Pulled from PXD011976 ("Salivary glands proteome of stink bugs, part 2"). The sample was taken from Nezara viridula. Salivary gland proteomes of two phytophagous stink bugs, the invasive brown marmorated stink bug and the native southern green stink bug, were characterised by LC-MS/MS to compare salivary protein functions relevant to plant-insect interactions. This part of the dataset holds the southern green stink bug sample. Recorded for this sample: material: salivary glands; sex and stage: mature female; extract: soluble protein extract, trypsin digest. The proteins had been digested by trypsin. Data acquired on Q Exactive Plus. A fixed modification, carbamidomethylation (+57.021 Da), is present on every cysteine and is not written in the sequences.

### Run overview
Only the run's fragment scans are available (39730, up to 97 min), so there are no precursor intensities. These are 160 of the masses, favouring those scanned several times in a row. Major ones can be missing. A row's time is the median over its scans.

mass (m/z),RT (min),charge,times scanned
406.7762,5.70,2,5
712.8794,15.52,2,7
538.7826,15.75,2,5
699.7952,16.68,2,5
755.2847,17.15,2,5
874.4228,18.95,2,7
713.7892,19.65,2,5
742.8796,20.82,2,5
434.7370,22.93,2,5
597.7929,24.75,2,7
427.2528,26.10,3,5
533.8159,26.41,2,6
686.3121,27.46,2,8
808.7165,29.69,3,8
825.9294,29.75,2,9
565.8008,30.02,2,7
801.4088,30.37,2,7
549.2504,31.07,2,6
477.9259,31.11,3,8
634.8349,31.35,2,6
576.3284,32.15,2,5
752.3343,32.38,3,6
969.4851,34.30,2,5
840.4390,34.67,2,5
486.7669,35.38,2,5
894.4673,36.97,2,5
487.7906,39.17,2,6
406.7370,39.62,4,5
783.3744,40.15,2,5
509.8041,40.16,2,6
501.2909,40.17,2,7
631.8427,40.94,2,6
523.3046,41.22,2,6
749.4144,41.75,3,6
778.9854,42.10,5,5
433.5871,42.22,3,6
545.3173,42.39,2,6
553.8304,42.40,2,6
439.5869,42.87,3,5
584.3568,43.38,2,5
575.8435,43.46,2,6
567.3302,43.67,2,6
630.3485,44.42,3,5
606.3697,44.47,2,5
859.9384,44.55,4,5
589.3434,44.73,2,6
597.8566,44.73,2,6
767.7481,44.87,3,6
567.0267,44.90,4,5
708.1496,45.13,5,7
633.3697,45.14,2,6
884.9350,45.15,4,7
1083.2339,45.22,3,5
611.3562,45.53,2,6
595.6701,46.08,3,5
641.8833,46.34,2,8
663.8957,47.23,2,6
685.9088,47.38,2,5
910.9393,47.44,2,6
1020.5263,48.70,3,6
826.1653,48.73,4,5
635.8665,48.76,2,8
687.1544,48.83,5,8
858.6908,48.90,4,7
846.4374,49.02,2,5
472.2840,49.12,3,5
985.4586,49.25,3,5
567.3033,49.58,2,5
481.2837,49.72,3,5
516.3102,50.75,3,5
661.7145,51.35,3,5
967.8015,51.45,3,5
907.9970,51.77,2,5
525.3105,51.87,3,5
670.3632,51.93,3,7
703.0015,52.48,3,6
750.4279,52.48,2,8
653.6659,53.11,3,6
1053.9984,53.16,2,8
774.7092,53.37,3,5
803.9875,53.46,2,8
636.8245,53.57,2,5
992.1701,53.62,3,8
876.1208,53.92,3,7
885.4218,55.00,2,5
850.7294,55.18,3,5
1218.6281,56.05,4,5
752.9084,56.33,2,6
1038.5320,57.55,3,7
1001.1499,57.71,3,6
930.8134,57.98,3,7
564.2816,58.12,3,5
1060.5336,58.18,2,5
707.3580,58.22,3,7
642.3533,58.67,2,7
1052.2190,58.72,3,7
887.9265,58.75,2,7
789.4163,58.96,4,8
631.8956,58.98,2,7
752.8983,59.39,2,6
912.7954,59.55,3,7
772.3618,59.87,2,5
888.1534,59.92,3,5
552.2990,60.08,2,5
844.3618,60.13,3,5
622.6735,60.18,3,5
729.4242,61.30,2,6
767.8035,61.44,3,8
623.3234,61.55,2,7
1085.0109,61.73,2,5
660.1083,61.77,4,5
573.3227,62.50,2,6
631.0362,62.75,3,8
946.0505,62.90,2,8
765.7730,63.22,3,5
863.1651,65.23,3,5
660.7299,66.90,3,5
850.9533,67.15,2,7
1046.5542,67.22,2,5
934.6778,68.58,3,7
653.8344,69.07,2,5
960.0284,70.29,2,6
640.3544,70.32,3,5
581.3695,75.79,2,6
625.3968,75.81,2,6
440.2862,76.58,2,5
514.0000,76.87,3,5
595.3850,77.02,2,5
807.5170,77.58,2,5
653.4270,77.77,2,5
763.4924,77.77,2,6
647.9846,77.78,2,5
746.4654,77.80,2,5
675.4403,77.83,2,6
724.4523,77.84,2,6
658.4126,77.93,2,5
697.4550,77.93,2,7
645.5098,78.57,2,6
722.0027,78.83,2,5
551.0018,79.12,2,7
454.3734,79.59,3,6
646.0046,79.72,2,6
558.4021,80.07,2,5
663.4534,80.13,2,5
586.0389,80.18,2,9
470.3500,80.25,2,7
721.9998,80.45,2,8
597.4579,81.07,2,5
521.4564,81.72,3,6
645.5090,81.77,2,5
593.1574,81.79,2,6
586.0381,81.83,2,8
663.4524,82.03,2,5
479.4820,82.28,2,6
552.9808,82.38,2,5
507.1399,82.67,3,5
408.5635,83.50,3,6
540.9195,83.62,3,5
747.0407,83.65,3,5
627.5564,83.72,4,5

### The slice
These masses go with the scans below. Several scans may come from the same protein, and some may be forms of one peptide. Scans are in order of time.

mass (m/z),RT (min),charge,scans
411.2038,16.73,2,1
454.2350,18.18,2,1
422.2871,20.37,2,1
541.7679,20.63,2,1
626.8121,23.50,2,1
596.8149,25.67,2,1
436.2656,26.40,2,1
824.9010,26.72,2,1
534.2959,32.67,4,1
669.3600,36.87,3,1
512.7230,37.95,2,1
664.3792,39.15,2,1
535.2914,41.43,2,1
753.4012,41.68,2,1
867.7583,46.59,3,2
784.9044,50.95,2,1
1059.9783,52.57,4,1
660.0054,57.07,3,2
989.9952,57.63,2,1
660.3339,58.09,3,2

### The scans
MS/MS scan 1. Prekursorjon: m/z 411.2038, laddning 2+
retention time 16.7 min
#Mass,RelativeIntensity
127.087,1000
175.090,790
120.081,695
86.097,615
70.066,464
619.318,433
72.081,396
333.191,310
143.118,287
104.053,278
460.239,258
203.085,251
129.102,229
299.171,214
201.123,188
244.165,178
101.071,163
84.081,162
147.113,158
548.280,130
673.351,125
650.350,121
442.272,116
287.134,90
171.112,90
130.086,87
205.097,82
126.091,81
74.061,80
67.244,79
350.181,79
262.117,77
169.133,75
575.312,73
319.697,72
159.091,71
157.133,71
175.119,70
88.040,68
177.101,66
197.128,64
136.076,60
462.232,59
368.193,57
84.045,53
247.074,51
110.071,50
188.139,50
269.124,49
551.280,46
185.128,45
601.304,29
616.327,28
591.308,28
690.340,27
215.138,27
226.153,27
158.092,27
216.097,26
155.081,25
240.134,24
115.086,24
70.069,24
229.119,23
Suggested sequence: AMASQWK - 70%
Peak assignments:
84.045: imm(Q-NH3)
84.081: imm(K-NH3)
101.071: imm(Q)
104.053: imm(M)
129.102: y1-H2O+
130.086: y1-NH3+
147.113: y1+
159.091: imm(W)
175.090: a2+
203.085: b2+
269.124: int(ASQ-H2O)
287.134: int(ASQ)
333.191: y2+
548.280: y4+
601.304: y5-H2O+
619.318: y5+

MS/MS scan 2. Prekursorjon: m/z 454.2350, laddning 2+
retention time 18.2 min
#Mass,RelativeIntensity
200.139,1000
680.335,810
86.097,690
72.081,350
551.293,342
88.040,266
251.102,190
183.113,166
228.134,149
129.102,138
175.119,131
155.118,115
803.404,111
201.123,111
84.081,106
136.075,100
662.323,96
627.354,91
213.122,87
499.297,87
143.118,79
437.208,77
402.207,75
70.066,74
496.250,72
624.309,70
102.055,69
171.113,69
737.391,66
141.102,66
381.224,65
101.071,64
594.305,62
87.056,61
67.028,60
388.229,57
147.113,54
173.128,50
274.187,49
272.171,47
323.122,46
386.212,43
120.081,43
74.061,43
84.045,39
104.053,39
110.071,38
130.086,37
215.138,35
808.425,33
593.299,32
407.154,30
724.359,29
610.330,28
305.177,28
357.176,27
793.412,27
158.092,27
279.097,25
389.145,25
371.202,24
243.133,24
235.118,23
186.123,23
Suggested sequence: NIEYNVR - 99%
Peak assignments:
72.081: imm(V)
84.045: imm(E-H2O)
86.097: imm(L/I)
87.056: a1+
102.055: imm(E)
136.075: imm(Y)
158.092: y1-NH3+
175.119: y1+
200.139: a2+
215.138: int(IE-CO)
228.134: b2+
243.133: int(IE)
274.187: y2+
357.176: b3+
371.202: y3-NH3+
388.229: y3+
389.145: int(EYN-H2O)
407.154: int(EYN)
551.293: y4+
662.323: y5-H2O+
680.335: y5+
793.412: y6+

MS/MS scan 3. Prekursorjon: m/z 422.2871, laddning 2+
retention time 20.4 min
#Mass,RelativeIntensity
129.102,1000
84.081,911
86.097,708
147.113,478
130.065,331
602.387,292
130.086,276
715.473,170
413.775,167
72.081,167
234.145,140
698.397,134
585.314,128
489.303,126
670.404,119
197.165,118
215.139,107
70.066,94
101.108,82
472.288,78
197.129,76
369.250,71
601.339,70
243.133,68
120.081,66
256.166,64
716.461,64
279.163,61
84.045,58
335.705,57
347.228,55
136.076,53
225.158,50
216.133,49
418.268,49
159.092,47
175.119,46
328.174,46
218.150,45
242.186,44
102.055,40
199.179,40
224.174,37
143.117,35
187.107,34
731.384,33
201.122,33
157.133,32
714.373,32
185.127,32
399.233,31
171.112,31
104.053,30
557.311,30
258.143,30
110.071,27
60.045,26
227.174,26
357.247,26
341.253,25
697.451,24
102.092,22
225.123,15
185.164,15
Suggested sequence: KLLAALSK - 99%
Peak assignments:
60.045: imm(S)
84.081: imm(K-NH3)
86.097: imm(L/I)
101.108: a1+
129.102: y1-H2O+
130.086: y1-NH3+
147.113: y1+
201.122: y4-NH3++
216.133: y2-H2O+
224.174: b2-H2O+
225.158: b2-NH3+
234.145: y2+
242.186: b2+
256.166: int(LAA)
347.228: y3+
369.250: int(LLAA)
413.775: prec-NH3++
418.268: y4+
489.303: y5+
602.387: y6+
715.473: y7+

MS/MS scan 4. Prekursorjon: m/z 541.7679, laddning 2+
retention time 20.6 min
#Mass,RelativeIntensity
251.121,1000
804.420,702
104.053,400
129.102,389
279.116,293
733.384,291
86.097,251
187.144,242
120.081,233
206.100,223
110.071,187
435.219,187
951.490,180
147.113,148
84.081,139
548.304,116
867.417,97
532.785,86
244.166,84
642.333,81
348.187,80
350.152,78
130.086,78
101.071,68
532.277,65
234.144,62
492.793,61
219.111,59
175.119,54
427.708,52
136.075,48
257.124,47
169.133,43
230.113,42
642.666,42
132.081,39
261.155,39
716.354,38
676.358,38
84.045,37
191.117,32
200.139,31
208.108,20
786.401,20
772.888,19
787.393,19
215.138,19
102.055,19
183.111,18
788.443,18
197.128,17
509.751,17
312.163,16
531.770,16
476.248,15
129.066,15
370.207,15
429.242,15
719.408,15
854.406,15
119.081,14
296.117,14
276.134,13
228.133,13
Suggested sequence: MFAGQLSSNK - 99%
Peak assignments:
84.045: imm(Q-NH3)
84.081: imm(K-NH3)
86.097: imm(L/I)
101.071: imm(Q)
104.053: imm(M)
120.081: imm(F)
129.066: int(AG)
129.102: y1-H2O+
130.086: y1-NH3+
147.113: y1+
191.117: int(FA-CO)
219.111: int(FA)
251.121: a2+
257.124: int(AGQ)
261.155: y2+
276.134: int(FAG)
279.116: b2+
348.187: y3+
350.152: b3+
370.207: int(AGQL)
435.219: y4+
476.248: y9++
548.304: y5+
676.358: y6+
716.354: y7-NH3+
733.384: y7+
786.401: y8-H2O+
787.393: y8-NH3+
804.420: y8+
951.490: y9+

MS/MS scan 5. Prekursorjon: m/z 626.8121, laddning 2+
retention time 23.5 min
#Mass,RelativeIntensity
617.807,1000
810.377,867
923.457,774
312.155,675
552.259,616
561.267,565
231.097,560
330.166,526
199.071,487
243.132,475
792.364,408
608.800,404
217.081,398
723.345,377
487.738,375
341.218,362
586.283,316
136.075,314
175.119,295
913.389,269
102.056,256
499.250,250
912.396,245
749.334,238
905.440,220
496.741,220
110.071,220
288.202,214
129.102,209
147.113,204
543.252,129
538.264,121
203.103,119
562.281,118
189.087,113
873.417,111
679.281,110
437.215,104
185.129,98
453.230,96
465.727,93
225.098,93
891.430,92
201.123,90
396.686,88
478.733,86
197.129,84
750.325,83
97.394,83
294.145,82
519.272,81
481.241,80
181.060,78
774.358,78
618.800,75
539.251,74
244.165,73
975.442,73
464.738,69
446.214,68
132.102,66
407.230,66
Suggested sequence: ESILSHSHTEL - 99%
Peak assignments:
102.056: a1+
110.071: imm(H)
132.102: y1+
189.087: a2+
199.071: b2-H2O+
201.123: int(SI)
203.103: int(TE-CO)
217.081: b2+
225.098: int(SH)
231.097: int(TE)
243.132: y2-H2O+
312.155: b3-H2O+
330.166: b3+
396.686: y7-H2O++
437.215: b8-H2O++
446.214: b8++
453.230: y8-H2O++
481.241: y4-H2O+
487.738: b9-H2O++
496.741: b9++
499.250: y4+
552.259: b10-H2O++
561.267: b10++
562.281: y10++
586.283: y5+
617.807: prec-H2O++
723.345: y6+
792.364: y7-H2O+
810.377: y7+
873.417: b8-H2O+
891.430: b8+
905.440: y8-H2O+
923.457: y8+

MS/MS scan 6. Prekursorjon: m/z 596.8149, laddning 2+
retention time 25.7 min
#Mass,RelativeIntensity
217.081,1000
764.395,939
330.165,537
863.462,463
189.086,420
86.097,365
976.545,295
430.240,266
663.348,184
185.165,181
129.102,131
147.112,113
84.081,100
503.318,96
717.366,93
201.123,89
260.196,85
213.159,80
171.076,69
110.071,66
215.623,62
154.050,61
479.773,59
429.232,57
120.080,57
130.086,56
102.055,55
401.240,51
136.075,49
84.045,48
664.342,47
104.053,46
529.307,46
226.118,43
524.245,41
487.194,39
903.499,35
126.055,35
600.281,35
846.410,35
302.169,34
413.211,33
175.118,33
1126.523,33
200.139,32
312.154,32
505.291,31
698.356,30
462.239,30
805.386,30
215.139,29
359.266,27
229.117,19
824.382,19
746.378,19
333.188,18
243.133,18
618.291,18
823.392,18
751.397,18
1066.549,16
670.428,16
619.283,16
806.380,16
Suggested sequence: SELVTCGSVLK - 99%
Peak assignments:
84.045: imm(E-H2O)
84.081: imm(K-NH3)
86.097: imm(L/I)
102.055: imm(E)
129.102: y1-H2O+
130.086: y1-NH3+
147.112: y1+
185.165: int(LV-CO)
189.086: a2+
201.123: int(VT)
213.159: int(LV)
215.139: int(EL-CO)
217.081: b2+
243.133: int(EL)
260.196: y2+
302.169: a3+
312.154: b3-H2O+
330.165: b3+
359.266: y3+
401.240: a4+
429.232: b4+
479.773: y9-H2O++
503.318: y5+
663.348: y6+
746.378: y7-H2O+
764.395: y7+
863.462: y8+
976.545: y9+

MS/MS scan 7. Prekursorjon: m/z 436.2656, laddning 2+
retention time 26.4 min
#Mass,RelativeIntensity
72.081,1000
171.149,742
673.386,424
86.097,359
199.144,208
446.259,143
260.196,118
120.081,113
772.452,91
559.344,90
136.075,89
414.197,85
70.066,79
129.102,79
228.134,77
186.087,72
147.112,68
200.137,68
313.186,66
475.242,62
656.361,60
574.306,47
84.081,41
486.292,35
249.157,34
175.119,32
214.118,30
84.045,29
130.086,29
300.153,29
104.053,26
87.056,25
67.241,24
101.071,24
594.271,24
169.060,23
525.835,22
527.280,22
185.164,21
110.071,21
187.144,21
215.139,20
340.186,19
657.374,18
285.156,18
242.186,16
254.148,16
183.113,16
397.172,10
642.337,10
Suggested sequence: VVNLGELK - 99%
Peak assignments:
72.081: imm(V)
84.045: imm(E-H2O)
84.081: imm(K-NH3)
86.097: imm(L/I)
87.056: imm(N)
129.102: y1-H2O+
130.086: y1-NH3+
147.112: y1+
171.149: a2+
199.144: b2+
200.137: int(NL-CO)
214.118: int(VN)
228.134: int(NL)
242.186: y2-H2O+
260.196: y2+
285.156: int(NLG)
300.153: int(LGE)
313.186: b3+
414.197: int(NLGE)
446.259: y4+
559.344: y5+
656.361: y6-NH3+
673.386: y6+
772.452: y7+

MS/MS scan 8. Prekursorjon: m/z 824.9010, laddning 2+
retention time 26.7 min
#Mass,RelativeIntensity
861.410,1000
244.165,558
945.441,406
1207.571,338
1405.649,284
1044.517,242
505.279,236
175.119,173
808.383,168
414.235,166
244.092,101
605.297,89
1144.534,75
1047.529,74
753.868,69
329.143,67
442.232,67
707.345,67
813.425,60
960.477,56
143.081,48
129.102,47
Suggested sequence: AAEGLYVHTSDFNPK - 99%
Peak assignments:
129.102: y1-H2O+
143.081: b2+
244.165: y2+
329.143: b4+
414.235: a5+
442.232: b5+
505.279: y4+
605.297: b6+
707.345: y6+
753.868: y13++
808.383: y7+
945.441: y8+
1044.517: y9+
1144.534: b11+
1207.571: y10+
1405.649: b13+

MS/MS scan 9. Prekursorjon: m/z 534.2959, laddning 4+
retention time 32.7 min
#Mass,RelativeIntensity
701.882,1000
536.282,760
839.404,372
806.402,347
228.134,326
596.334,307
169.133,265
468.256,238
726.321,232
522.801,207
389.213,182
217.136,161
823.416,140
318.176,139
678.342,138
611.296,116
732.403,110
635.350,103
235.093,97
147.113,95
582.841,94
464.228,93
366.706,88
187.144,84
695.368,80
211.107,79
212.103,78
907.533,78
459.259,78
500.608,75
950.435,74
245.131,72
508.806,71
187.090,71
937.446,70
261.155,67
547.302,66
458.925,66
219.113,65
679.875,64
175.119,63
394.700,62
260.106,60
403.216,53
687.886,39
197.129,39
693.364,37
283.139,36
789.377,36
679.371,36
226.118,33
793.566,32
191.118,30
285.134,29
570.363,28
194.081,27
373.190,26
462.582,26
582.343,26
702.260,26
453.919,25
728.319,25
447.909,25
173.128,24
Suggested sequence: KGGIITISHHFPNPVFAGNK - 99%
Peak assignments:
147.113: y1+
169.133: int(PV-CO)
191.118: int(FA-CO)
197.129: int(PV)
212.103: int(PN)
219.113: int(FA)
226.118: b3-NH3+
228.134: int(GGI)
261.155: y2+
285.134: int(HF)
318.176: y3+
366.706: y7++
389.213: y4+
468.256: b13+++
500.608: b14+++
522.801: b10++
536.282: y5+
570.363: b6+
596.334: b11++
635.350: y6+
693.364: b13-NH3++
701.882: b13++
732.403: y7+
907.533: b9+
Likely interfering peptide: MMQMMQLR [z=2] - y1+ 175.119, y4+ 547.302, y5+ 678.342, y6+ 806.402, y7+ 937.446

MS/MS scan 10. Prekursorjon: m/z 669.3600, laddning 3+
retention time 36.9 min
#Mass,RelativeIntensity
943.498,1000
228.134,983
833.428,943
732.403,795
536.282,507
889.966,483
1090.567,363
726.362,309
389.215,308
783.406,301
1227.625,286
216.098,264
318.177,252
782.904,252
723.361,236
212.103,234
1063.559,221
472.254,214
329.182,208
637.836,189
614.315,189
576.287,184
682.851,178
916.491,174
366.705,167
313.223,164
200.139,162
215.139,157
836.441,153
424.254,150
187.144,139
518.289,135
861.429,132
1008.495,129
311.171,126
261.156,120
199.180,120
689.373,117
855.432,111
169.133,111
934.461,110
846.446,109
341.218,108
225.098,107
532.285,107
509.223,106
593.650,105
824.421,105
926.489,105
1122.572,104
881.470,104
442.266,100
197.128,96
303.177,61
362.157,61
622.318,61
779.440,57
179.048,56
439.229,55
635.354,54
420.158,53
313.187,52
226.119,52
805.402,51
Against scan 9, the neutral mass is about 128.10 Da lighter. Recurring here: scan 9's y2+, y3+, y4+, y5+, y6+, y7+ and y7++. Moved by the same mass, divided by the ion's charge: that scan's b6+ to 442.266 (b5+ here), b9+ to 779.440 (b8+ here), b11++ to 532.285 (b10++ here), b13++ to 637.836 (b12++ here).
Suggested sequence: GGIITISHHFPNPVFAGNK - 99%
Peak assignments:
169.133: int(PV-CO)
187.144: int(IT-CO)
197.128: int(PV)
200.139: a3+
212.103: int(PN)
215.139: int(IT)
225.098: int(SH)
228.134: b3+
261.156: y2+
311.171: int(NPV)
313.223: a4+
318.177: y3+
341.218: b4+
362.157: int(SHH)
366.705: y7++
389.215: y4+
424.254: b5-H2O+
439.229: int(TISH)
442.266: b5+
472.254: y9++
509.223: int(SHHF)
532.285: b10++
536.282: y5+
593.650: y16+++
614.315: y11++
635.354: y6+
637.836: b12++
682.851: y12++
726.362: y13++
732.403: y7+
779.440: b8+
782.904: y14++
783.406: y14++ M+1
824.421: y15-H2O++
833.428: y15++
836.441: b16-NH3++
846.446: y8+
889.966: y16++
916.491: b9+
943.498: y9+
1063.559: b10+
1090.567: y10+
1227.625: y11+

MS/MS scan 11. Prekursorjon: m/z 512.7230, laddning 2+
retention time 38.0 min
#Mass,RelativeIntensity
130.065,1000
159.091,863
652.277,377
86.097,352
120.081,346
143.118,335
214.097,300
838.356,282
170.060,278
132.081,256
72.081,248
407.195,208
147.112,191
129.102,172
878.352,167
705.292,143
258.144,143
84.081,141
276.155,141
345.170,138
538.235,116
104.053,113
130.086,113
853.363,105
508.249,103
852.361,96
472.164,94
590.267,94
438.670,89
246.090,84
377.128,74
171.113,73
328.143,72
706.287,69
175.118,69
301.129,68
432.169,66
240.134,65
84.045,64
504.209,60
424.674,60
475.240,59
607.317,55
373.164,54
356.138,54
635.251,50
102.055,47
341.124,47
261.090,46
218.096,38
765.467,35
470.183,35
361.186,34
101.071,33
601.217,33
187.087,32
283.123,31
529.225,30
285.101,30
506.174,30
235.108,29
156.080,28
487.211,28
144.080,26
Suggested sequence: WWNMMEK - 99%
Peak assignments:
84.045: imm(E-H2O)
84.081: imm(K-NH3)
102.055: imm(E)
104.053: imm(M)
129.102: y1-H2O+
130.086: y1-NH3+
147.112: y1+
159.091: imm(W)
258.144: y2-H2O+
276.155: y2+
345.170: a2+
373.164: b2+
377.128: int(NMM)
407.195: y3+
432.169: int(WNM)
470.183: b3-NH3+
487.211: b3+
504.209: prec-NH3++
506.174: int(NMME)
538.235: y4+
601.217: b4-NH3+
635.251: y5-NH3+
652.277: y5+
838.356: y6+

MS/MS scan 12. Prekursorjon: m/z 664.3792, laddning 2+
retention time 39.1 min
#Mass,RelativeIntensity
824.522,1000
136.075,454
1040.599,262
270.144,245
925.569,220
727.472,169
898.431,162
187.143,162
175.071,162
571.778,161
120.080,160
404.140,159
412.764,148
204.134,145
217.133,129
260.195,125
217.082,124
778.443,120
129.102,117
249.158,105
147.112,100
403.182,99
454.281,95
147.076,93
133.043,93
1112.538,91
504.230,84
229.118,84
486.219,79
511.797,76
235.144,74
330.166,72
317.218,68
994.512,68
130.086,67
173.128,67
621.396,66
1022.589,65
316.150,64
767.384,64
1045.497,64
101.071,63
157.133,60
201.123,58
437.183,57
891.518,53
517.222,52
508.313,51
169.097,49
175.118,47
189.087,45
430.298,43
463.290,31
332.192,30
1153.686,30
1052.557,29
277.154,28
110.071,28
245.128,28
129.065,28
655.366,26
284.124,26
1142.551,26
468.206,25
Suggested sequence: SSLDTPPSLLLGK - 99%
Peak assignments:
129.102: y1-H2O+
130.086: y1-NH3+
147.076: a2+
147.112: y1+
173.128: int(SL-CO)
175.071: b2+
189.087: int(DT-CO)
201.123: int(SL)
204.134: y2+
217.082: int(DT)
229.118: int(LD)
270.144: b3-H2O+
316.150: int(SLD)
317.218: y3+
330.166: int(LDT)
403.182: b4+
412.764: y8++
430.298: y4+
454.281: y9-H2O++
463.290: y9++
486.219: b5-H2O+
504.230: b5+
508.313: int(PPSLL)
511.797: y10-H2O++
621.396: int(PPSLLL)
655.366: prec-H2O++
727.472: y7+
824.522: y8+
925.569: y9+
1022.589: y10-H2O+
1040.599: y10+
1153.686: y11+

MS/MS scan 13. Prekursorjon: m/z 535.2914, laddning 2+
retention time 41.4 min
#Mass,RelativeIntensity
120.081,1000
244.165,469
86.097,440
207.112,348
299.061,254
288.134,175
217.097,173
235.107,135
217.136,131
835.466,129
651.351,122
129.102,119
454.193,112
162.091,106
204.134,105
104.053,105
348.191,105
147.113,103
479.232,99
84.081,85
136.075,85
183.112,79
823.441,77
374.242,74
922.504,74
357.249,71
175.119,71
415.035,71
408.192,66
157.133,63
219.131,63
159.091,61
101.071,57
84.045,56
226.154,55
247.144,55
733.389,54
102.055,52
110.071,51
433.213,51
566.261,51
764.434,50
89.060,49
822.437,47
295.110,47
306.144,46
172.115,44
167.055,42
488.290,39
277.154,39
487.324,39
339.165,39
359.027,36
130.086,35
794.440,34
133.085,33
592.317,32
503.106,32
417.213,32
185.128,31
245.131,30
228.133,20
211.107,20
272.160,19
Suggested sequence: FSALYMIPK - 99%
Peak assignments:
84.081: imm(K-NH3)
86.097: imm(L/I)
104.053: imm(M)
120.081: imm(F)
129.102: y1-H2O+
130.086: y1-NH3+
136.075: imm(Y)
147.113: y1+
157.133: int(AL-CO)
185.128: int(AL)
207.112: a2+
217.097: b2-H2O+
217.136: int(MI-CO)
226.154: y2-H2O+
235.107: b2+
244.165: y2+
245.131: int(MI)
272.160: int(SAL)
277.154: int(LY)
288.134: b3-H2O+
295.110: int(YM)
306.144: b3+
348.191: int(ALY)
357.249: y3+
408.192: int(LYM)
479.232: int(ALYM)
488.290: y4+
651.351: y5+
764.434: y6+
835.466: y7+
922.504: y8+

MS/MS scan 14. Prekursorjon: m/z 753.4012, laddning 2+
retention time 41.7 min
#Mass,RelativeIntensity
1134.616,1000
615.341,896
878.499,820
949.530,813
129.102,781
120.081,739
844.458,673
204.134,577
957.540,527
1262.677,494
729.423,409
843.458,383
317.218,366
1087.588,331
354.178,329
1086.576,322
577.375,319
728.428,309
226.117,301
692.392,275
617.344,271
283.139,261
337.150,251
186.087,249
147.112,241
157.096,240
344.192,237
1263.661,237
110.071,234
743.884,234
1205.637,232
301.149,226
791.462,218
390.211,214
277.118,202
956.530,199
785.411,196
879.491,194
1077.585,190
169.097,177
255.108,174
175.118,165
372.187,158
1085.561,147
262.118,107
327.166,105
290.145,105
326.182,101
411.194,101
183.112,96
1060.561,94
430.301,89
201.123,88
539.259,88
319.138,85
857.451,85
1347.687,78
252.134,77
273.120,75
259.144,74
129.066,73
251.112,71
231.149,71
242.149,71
Suggested sequence: GSVGAGQASVDFLLGK - 99%
Peak assignments:
120.081: imm(F)
129.066: int(GA)
129.102: y1-H2O+
147.112: y1+
157.096: int(VG)
186.087: int(GQ)
204.134: y2+
226.117: b3-H2O+
283.139: b4-H2O+
301.149: b4+
317.218: y3+
344.192: a5+
354.178: b5-H2O+
372.187: b5+
411.194: b6-H2O+
430.301: y4+
539.259: b7-H2O+
577.375: y5+
692.392: y6+
791.462: y7+
878.499: y8+
949.530: y9+
1060.561: y10-NH3+
1077.585: y10+
1134.616: y11+
1205.637: y12+
1262.677: y13+

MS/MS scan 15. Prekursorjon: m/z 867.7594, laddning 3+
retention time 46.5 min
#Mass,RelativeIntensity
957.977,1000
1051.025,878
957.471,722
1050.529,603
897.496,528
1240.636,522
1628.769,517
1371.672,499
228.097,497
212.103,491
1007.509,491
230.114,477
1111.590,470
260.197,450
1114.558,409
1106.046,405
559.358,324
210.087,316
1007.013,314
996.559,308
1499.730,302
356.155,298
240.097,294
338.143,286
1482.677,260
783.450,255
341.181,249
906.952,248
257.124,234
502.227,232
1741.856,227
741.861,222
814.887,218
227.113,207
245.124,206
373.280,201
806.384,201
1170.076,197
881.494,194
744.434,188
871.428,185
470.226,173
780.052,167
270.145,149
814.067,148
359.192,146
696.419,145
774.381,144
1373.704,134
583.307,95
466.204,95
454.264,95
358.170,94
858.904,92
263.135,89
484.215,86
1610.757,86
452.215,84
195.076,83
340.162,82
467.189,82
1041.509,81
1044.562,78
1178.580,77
Suggested sequence: GSTQQSVTAIEQMEDVNSHWIIK - 99%
Peak assignments:
212.103: int(TQ-H2O)
228.097: b3-H2O+
230.114: int(TQ)
257.124: int(QQ)
260.197: y2+
340.162: int(TQQ-H2O)
356.155: b4-H2O+
358.170: int(TQQ)
359.192: int(SVTA)
373.280: y3+
484.215: b5-H2O+
502.227: b5+
559.358: y4+
696.419: y5+
741.861: y12-NH3++
783.450: y6+
806.384: y13-NH3++
814.887: y13++
871.428: y14++
897.496: y7+
906.952: y15++
957.471: y16++
957.977: y16++ M+1
996.559: y8+
1007.013: y17++
1007.509: y17++ M+1
1041.509: y18-H2O++
1050.529: y18++
1051.025: y18++ M+1
1106.046: y19-NH3++
1111.590: y9+
1114.558: y19++
1170.076: y20-NH3++
1178.580: y20++
1240.636: y10+
1371.672: y11+
1499.730: y12+
1610.757: y13-H2O+
1628.769: y13+
1741.856: y14+

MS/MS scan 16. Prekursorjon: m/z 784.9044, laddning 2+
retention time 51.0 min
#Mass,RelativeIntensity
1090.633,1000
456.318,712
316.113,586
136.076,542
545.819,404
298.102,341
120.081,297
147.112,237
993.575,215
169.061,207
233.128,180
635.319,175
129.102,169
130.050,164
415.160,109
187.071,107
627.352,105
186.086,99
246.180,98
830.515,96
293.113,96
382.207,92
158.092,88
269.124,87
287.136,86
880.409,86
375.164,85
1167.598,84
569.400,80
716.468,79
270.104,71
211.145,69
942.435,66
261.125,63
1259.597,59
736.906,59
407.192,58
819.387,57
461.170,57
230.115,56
Suggested sequence: EGEYPYNFLPLVK - 99%
Peak assignments:
120.081: imm(F)
129.102: y1-H2O+
136.076: imm(Y)
147.112: y1+
169.061: b2-H2O+
187.071: b2+
211.145: int(LP)
233.128: int(YP-CO)
246.180: y2+
261.125: int(YP)
293.113: int(EY)
298.102: b3-H2O+
316.113: b3+
375.164: int(PYN)
456.318: y4+
461.170: b4-H2O+
545.819: y9++
569.400: y5+
627.352: y10++
635.319: int(PYNFL)
716.468: y6+
830.515: y7+
993.575: y8+
1090.633: y9+

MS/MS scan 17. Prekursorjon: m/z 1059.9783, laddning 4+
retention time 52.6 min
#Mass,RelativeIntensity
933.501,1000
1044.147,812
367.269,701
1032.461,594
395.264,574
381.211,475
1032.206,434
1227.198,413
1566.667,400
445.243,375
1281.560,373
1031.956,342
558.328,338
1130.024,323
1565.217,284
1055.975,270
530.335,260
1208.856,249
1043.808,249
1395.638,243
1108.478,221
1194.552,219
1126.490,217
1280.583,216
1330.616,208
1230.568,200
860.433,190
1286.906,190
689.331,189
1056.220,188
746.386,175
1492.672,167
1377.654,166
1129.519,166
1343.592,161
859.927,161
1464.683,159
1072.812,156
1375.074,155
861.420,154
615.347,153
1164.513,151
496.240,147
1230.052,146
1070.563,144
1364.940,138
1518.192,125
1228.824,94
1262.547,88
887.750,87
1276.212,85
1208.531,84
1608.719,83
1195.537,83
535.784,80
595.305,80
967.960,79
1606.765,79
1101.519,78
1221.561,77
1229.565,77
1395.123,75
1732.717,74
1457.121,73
Suggested sequence: LPAIYGMDCSPGWETTAEGHETDIIDCFHPQIVDYAK - 98%
Peak assignments:
367.269: a4+
381.211: y3+
395.264: b4+
445.243: int(PAIY)
496.240: y4+
530.335: a5+
535.784: y9++
558.328: b5+
595.305: y5+
615.347: b6+
689.331: y11++
746.386: b7+
859.927: y14++
860.433: y14++ M+1
861.420: b8+
933.501: y8+
967.960: y16++
1043.808: y27+++
1044.147: y27+++ M+1
1070.563: y9+
1072.812: y28+++
1108.478: b10+
1129.519: y19++
1130.024: y19++ M+1
1164.513: y30+++
1227.198: y32+++
1229.565: y21++
1262.547: b12+
1281.560: y33+++
1330.616: y23++
1377.654: y11+
1395.123: y24++
1492.672: y12+
1565.217: y27++
1608.719: y28++

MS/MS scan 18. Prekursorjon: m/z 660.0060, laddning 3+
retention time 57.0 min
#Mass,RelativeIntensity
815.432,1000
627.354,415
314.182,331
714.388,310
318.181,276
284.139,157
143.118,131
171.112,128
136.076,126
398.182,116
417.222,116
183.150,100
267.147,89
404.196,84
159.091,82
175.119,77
Suggested sequence: AVFFMPWNGITSPIQNR - 90%
Peak assignments:
143.118: a2+
159.091: imm(W)
171.112: b2+
175.119: y1+
284.139: int(PW)
314.182: y5++
318.181: b3+
398.182: int(PWN)
417.222: y3+
627.354: y5+
714.388: y6+
815.432: y7+

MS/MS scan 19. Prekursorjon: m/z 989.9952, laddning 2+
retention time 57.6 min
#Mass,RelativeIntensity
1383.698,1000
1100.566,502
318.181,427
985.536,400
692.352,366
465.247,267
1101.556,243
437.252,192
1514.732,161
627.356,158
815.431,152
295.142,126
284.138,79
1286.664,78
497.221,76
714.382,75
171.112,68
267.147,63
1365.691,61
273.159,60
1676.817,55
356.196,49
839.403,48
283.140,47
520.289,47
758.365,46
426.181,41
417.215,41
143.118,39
Relative to scan 18, the neutral mass is about 0.98 Da heavier. Shared peaks include that scan's b2+, b3+, y3+, y5+, y6+ and y7+.
Suggested sequence: AVFFMPWN[+0.9840]GITSPIQNR - 99%
Peak assignments:
143.118: a2+
171.112: b2+
267.147: int(FF-CO)
284.138: int(PW)
295.142: int(FF)
318.181: b3+
417.215: y3+
426.181: int(FFM)
437.252: a4+
465.247: b4+
627.356: y5+
692.352: y12++
714.382: y6+
815.431: y7+
985.536: y9+
1100.566: y10+
1286.664: y11+
1365.691: y12-H2O+
1383.698: y12+
1514.732: y13+

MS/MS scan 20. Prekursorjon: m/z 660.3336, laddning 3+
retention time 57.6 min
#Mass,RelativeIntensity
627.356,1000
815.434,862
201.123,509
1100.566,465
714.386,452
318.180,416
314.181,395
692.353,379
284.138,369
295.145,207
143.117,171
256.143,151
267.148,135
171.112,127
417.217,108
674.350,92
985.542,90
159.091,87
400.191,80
The same neutral mass as scan 19, in a different charge state and at about the same time. Shared peaks include scan 19's b3+, y3+, y5+, y6+, y7+, y9+, y10+ and y12++.
Suggested sequence: AVFFMPWN[+0.9840]GITSPIQNR - 90%
Peak assignments:
143.117: a2+
159.091: imm(W)
171.112: b2+
256.143: int(PW-CO)
267.148: int(FF-CO)
284.138: int(PW)
295.145: int(FF)
314.181: y5++
318.180: b3+
400.191: y3-NH3+
417.217: y3+
627.356: y5+
692.353: y12++
714.386: y6+
815.434: y7+
985.542: y9+
1100.566: y10+

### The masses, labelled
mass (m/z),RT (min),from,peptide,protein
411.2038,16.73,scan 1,AMASQWK (uncertain),"MIR domain-containing protein (A0A9P0GYY8), if the peptide is right"
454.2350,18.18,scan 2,NIEYNVR,MIR domain-containing protein (A0A9P0GYY8)
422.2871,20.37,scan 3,KLLAALSK,GH26 domain-containing protein (A0A9P0DWF9)
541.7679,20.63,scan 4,MFAGQLSSNK,acylaminoacyl-peptidase (A0A9P0MPR4)
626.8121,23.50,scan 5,ESILSHSHTEL,MIR domain-containing protein (A0A9P0GYY8)
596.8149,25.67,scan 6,SELVTCGSVLK,MIR domain-containing protein (A0A9P0GYY8)
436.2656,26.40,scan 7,VVNLGELK,GH26 domain-containing protein (A0A9P0DWF9)
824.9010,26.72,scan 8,AAEGLYVHTSDFNPK,MIR domain-containing protein (A0A9P0GYY8)
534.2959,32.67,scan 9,KGGIITISHHFPNPVFAGNK,GH26 domain-containing protein (A0A9P0DWF9)
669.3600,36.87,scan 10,GGIITISHHFPNPVFAGNK,GH26 domain-containing protein (A0A9P0DWF9)
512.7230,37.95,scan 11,WWNMMEK,GH26 domain-containing protein (A0A9P0DWF9)
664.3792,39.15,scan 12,SSLDTPPSLLLGK,acylaminoacyl-peptidase (A0A9P0MPR4)
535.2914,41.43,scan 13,FSALYMIPK,acylaminoacyl-peptidase (A0A9P0MPR4)
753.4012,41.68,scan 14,GSVGAGQASVDFLLGK,acylaminoacyl-peptidase (A0A9P0MPR4)
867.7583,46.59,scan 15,GSTQQSVTAIEQMEDVNSHWIIK,MIR domain-containing protein (A0A9P0GYY8)
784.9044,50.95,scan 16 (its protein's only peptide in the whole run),EGEYPYNFLPLVK,"28S ribosomal protein S30, mitochondrial (A0A9P0HT48) (rests on one peptide)"
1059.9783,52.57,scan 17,LPAIYGMDCSPGWETTAEGHETDIIDCFHPQIVDYAK,GH26 domain-containing protein (A0A9P0DWF9)
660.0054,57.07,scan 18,AVFFMPWNGITSPIQNR,GH26 domain-containing protein (A0A9P0DWF9)
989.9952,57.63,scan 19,AVFFMPWN[+0.9840]GITSPIQNR,GH26 domain-containing protein (A0A9P0DWF9)
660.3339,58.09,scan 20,AVFFMPWN[+0.9840]GITSPIQNR,GH26 domain-containing protein (A0A9P0DWF9)

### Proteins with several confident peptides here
- Scans 2, 5, 6, 8 and 15: 5 peptides of MIR domain-containing protein (NEZAVI_LOCUS3667, A0A9P0GYY8). These scans cover residues 24-34, 37-43, 54-76 and 192-217 of its 217 residues. Scan 1 may belong here too.
- Scans 3, 7, 9, 10, 11, 17, 18, 19 and 20: 7 peptides of GH26 domain-containing protein (NEZAVI_LOCUS684, A0A9P0DWF9). These scans cover residues 33-40, 77-133, 159-165, 313-329 and 340-347 of its 349 residues.
- Scans 4, 12, 13 and 14: 4 peptides of acylaminoacyl-peptidase (NEZAVI_LOCUS8066, A0A9P0MPR4). These scans cover residues 404-416, 457-465, 509-524 and 543-552 of its 706 residues.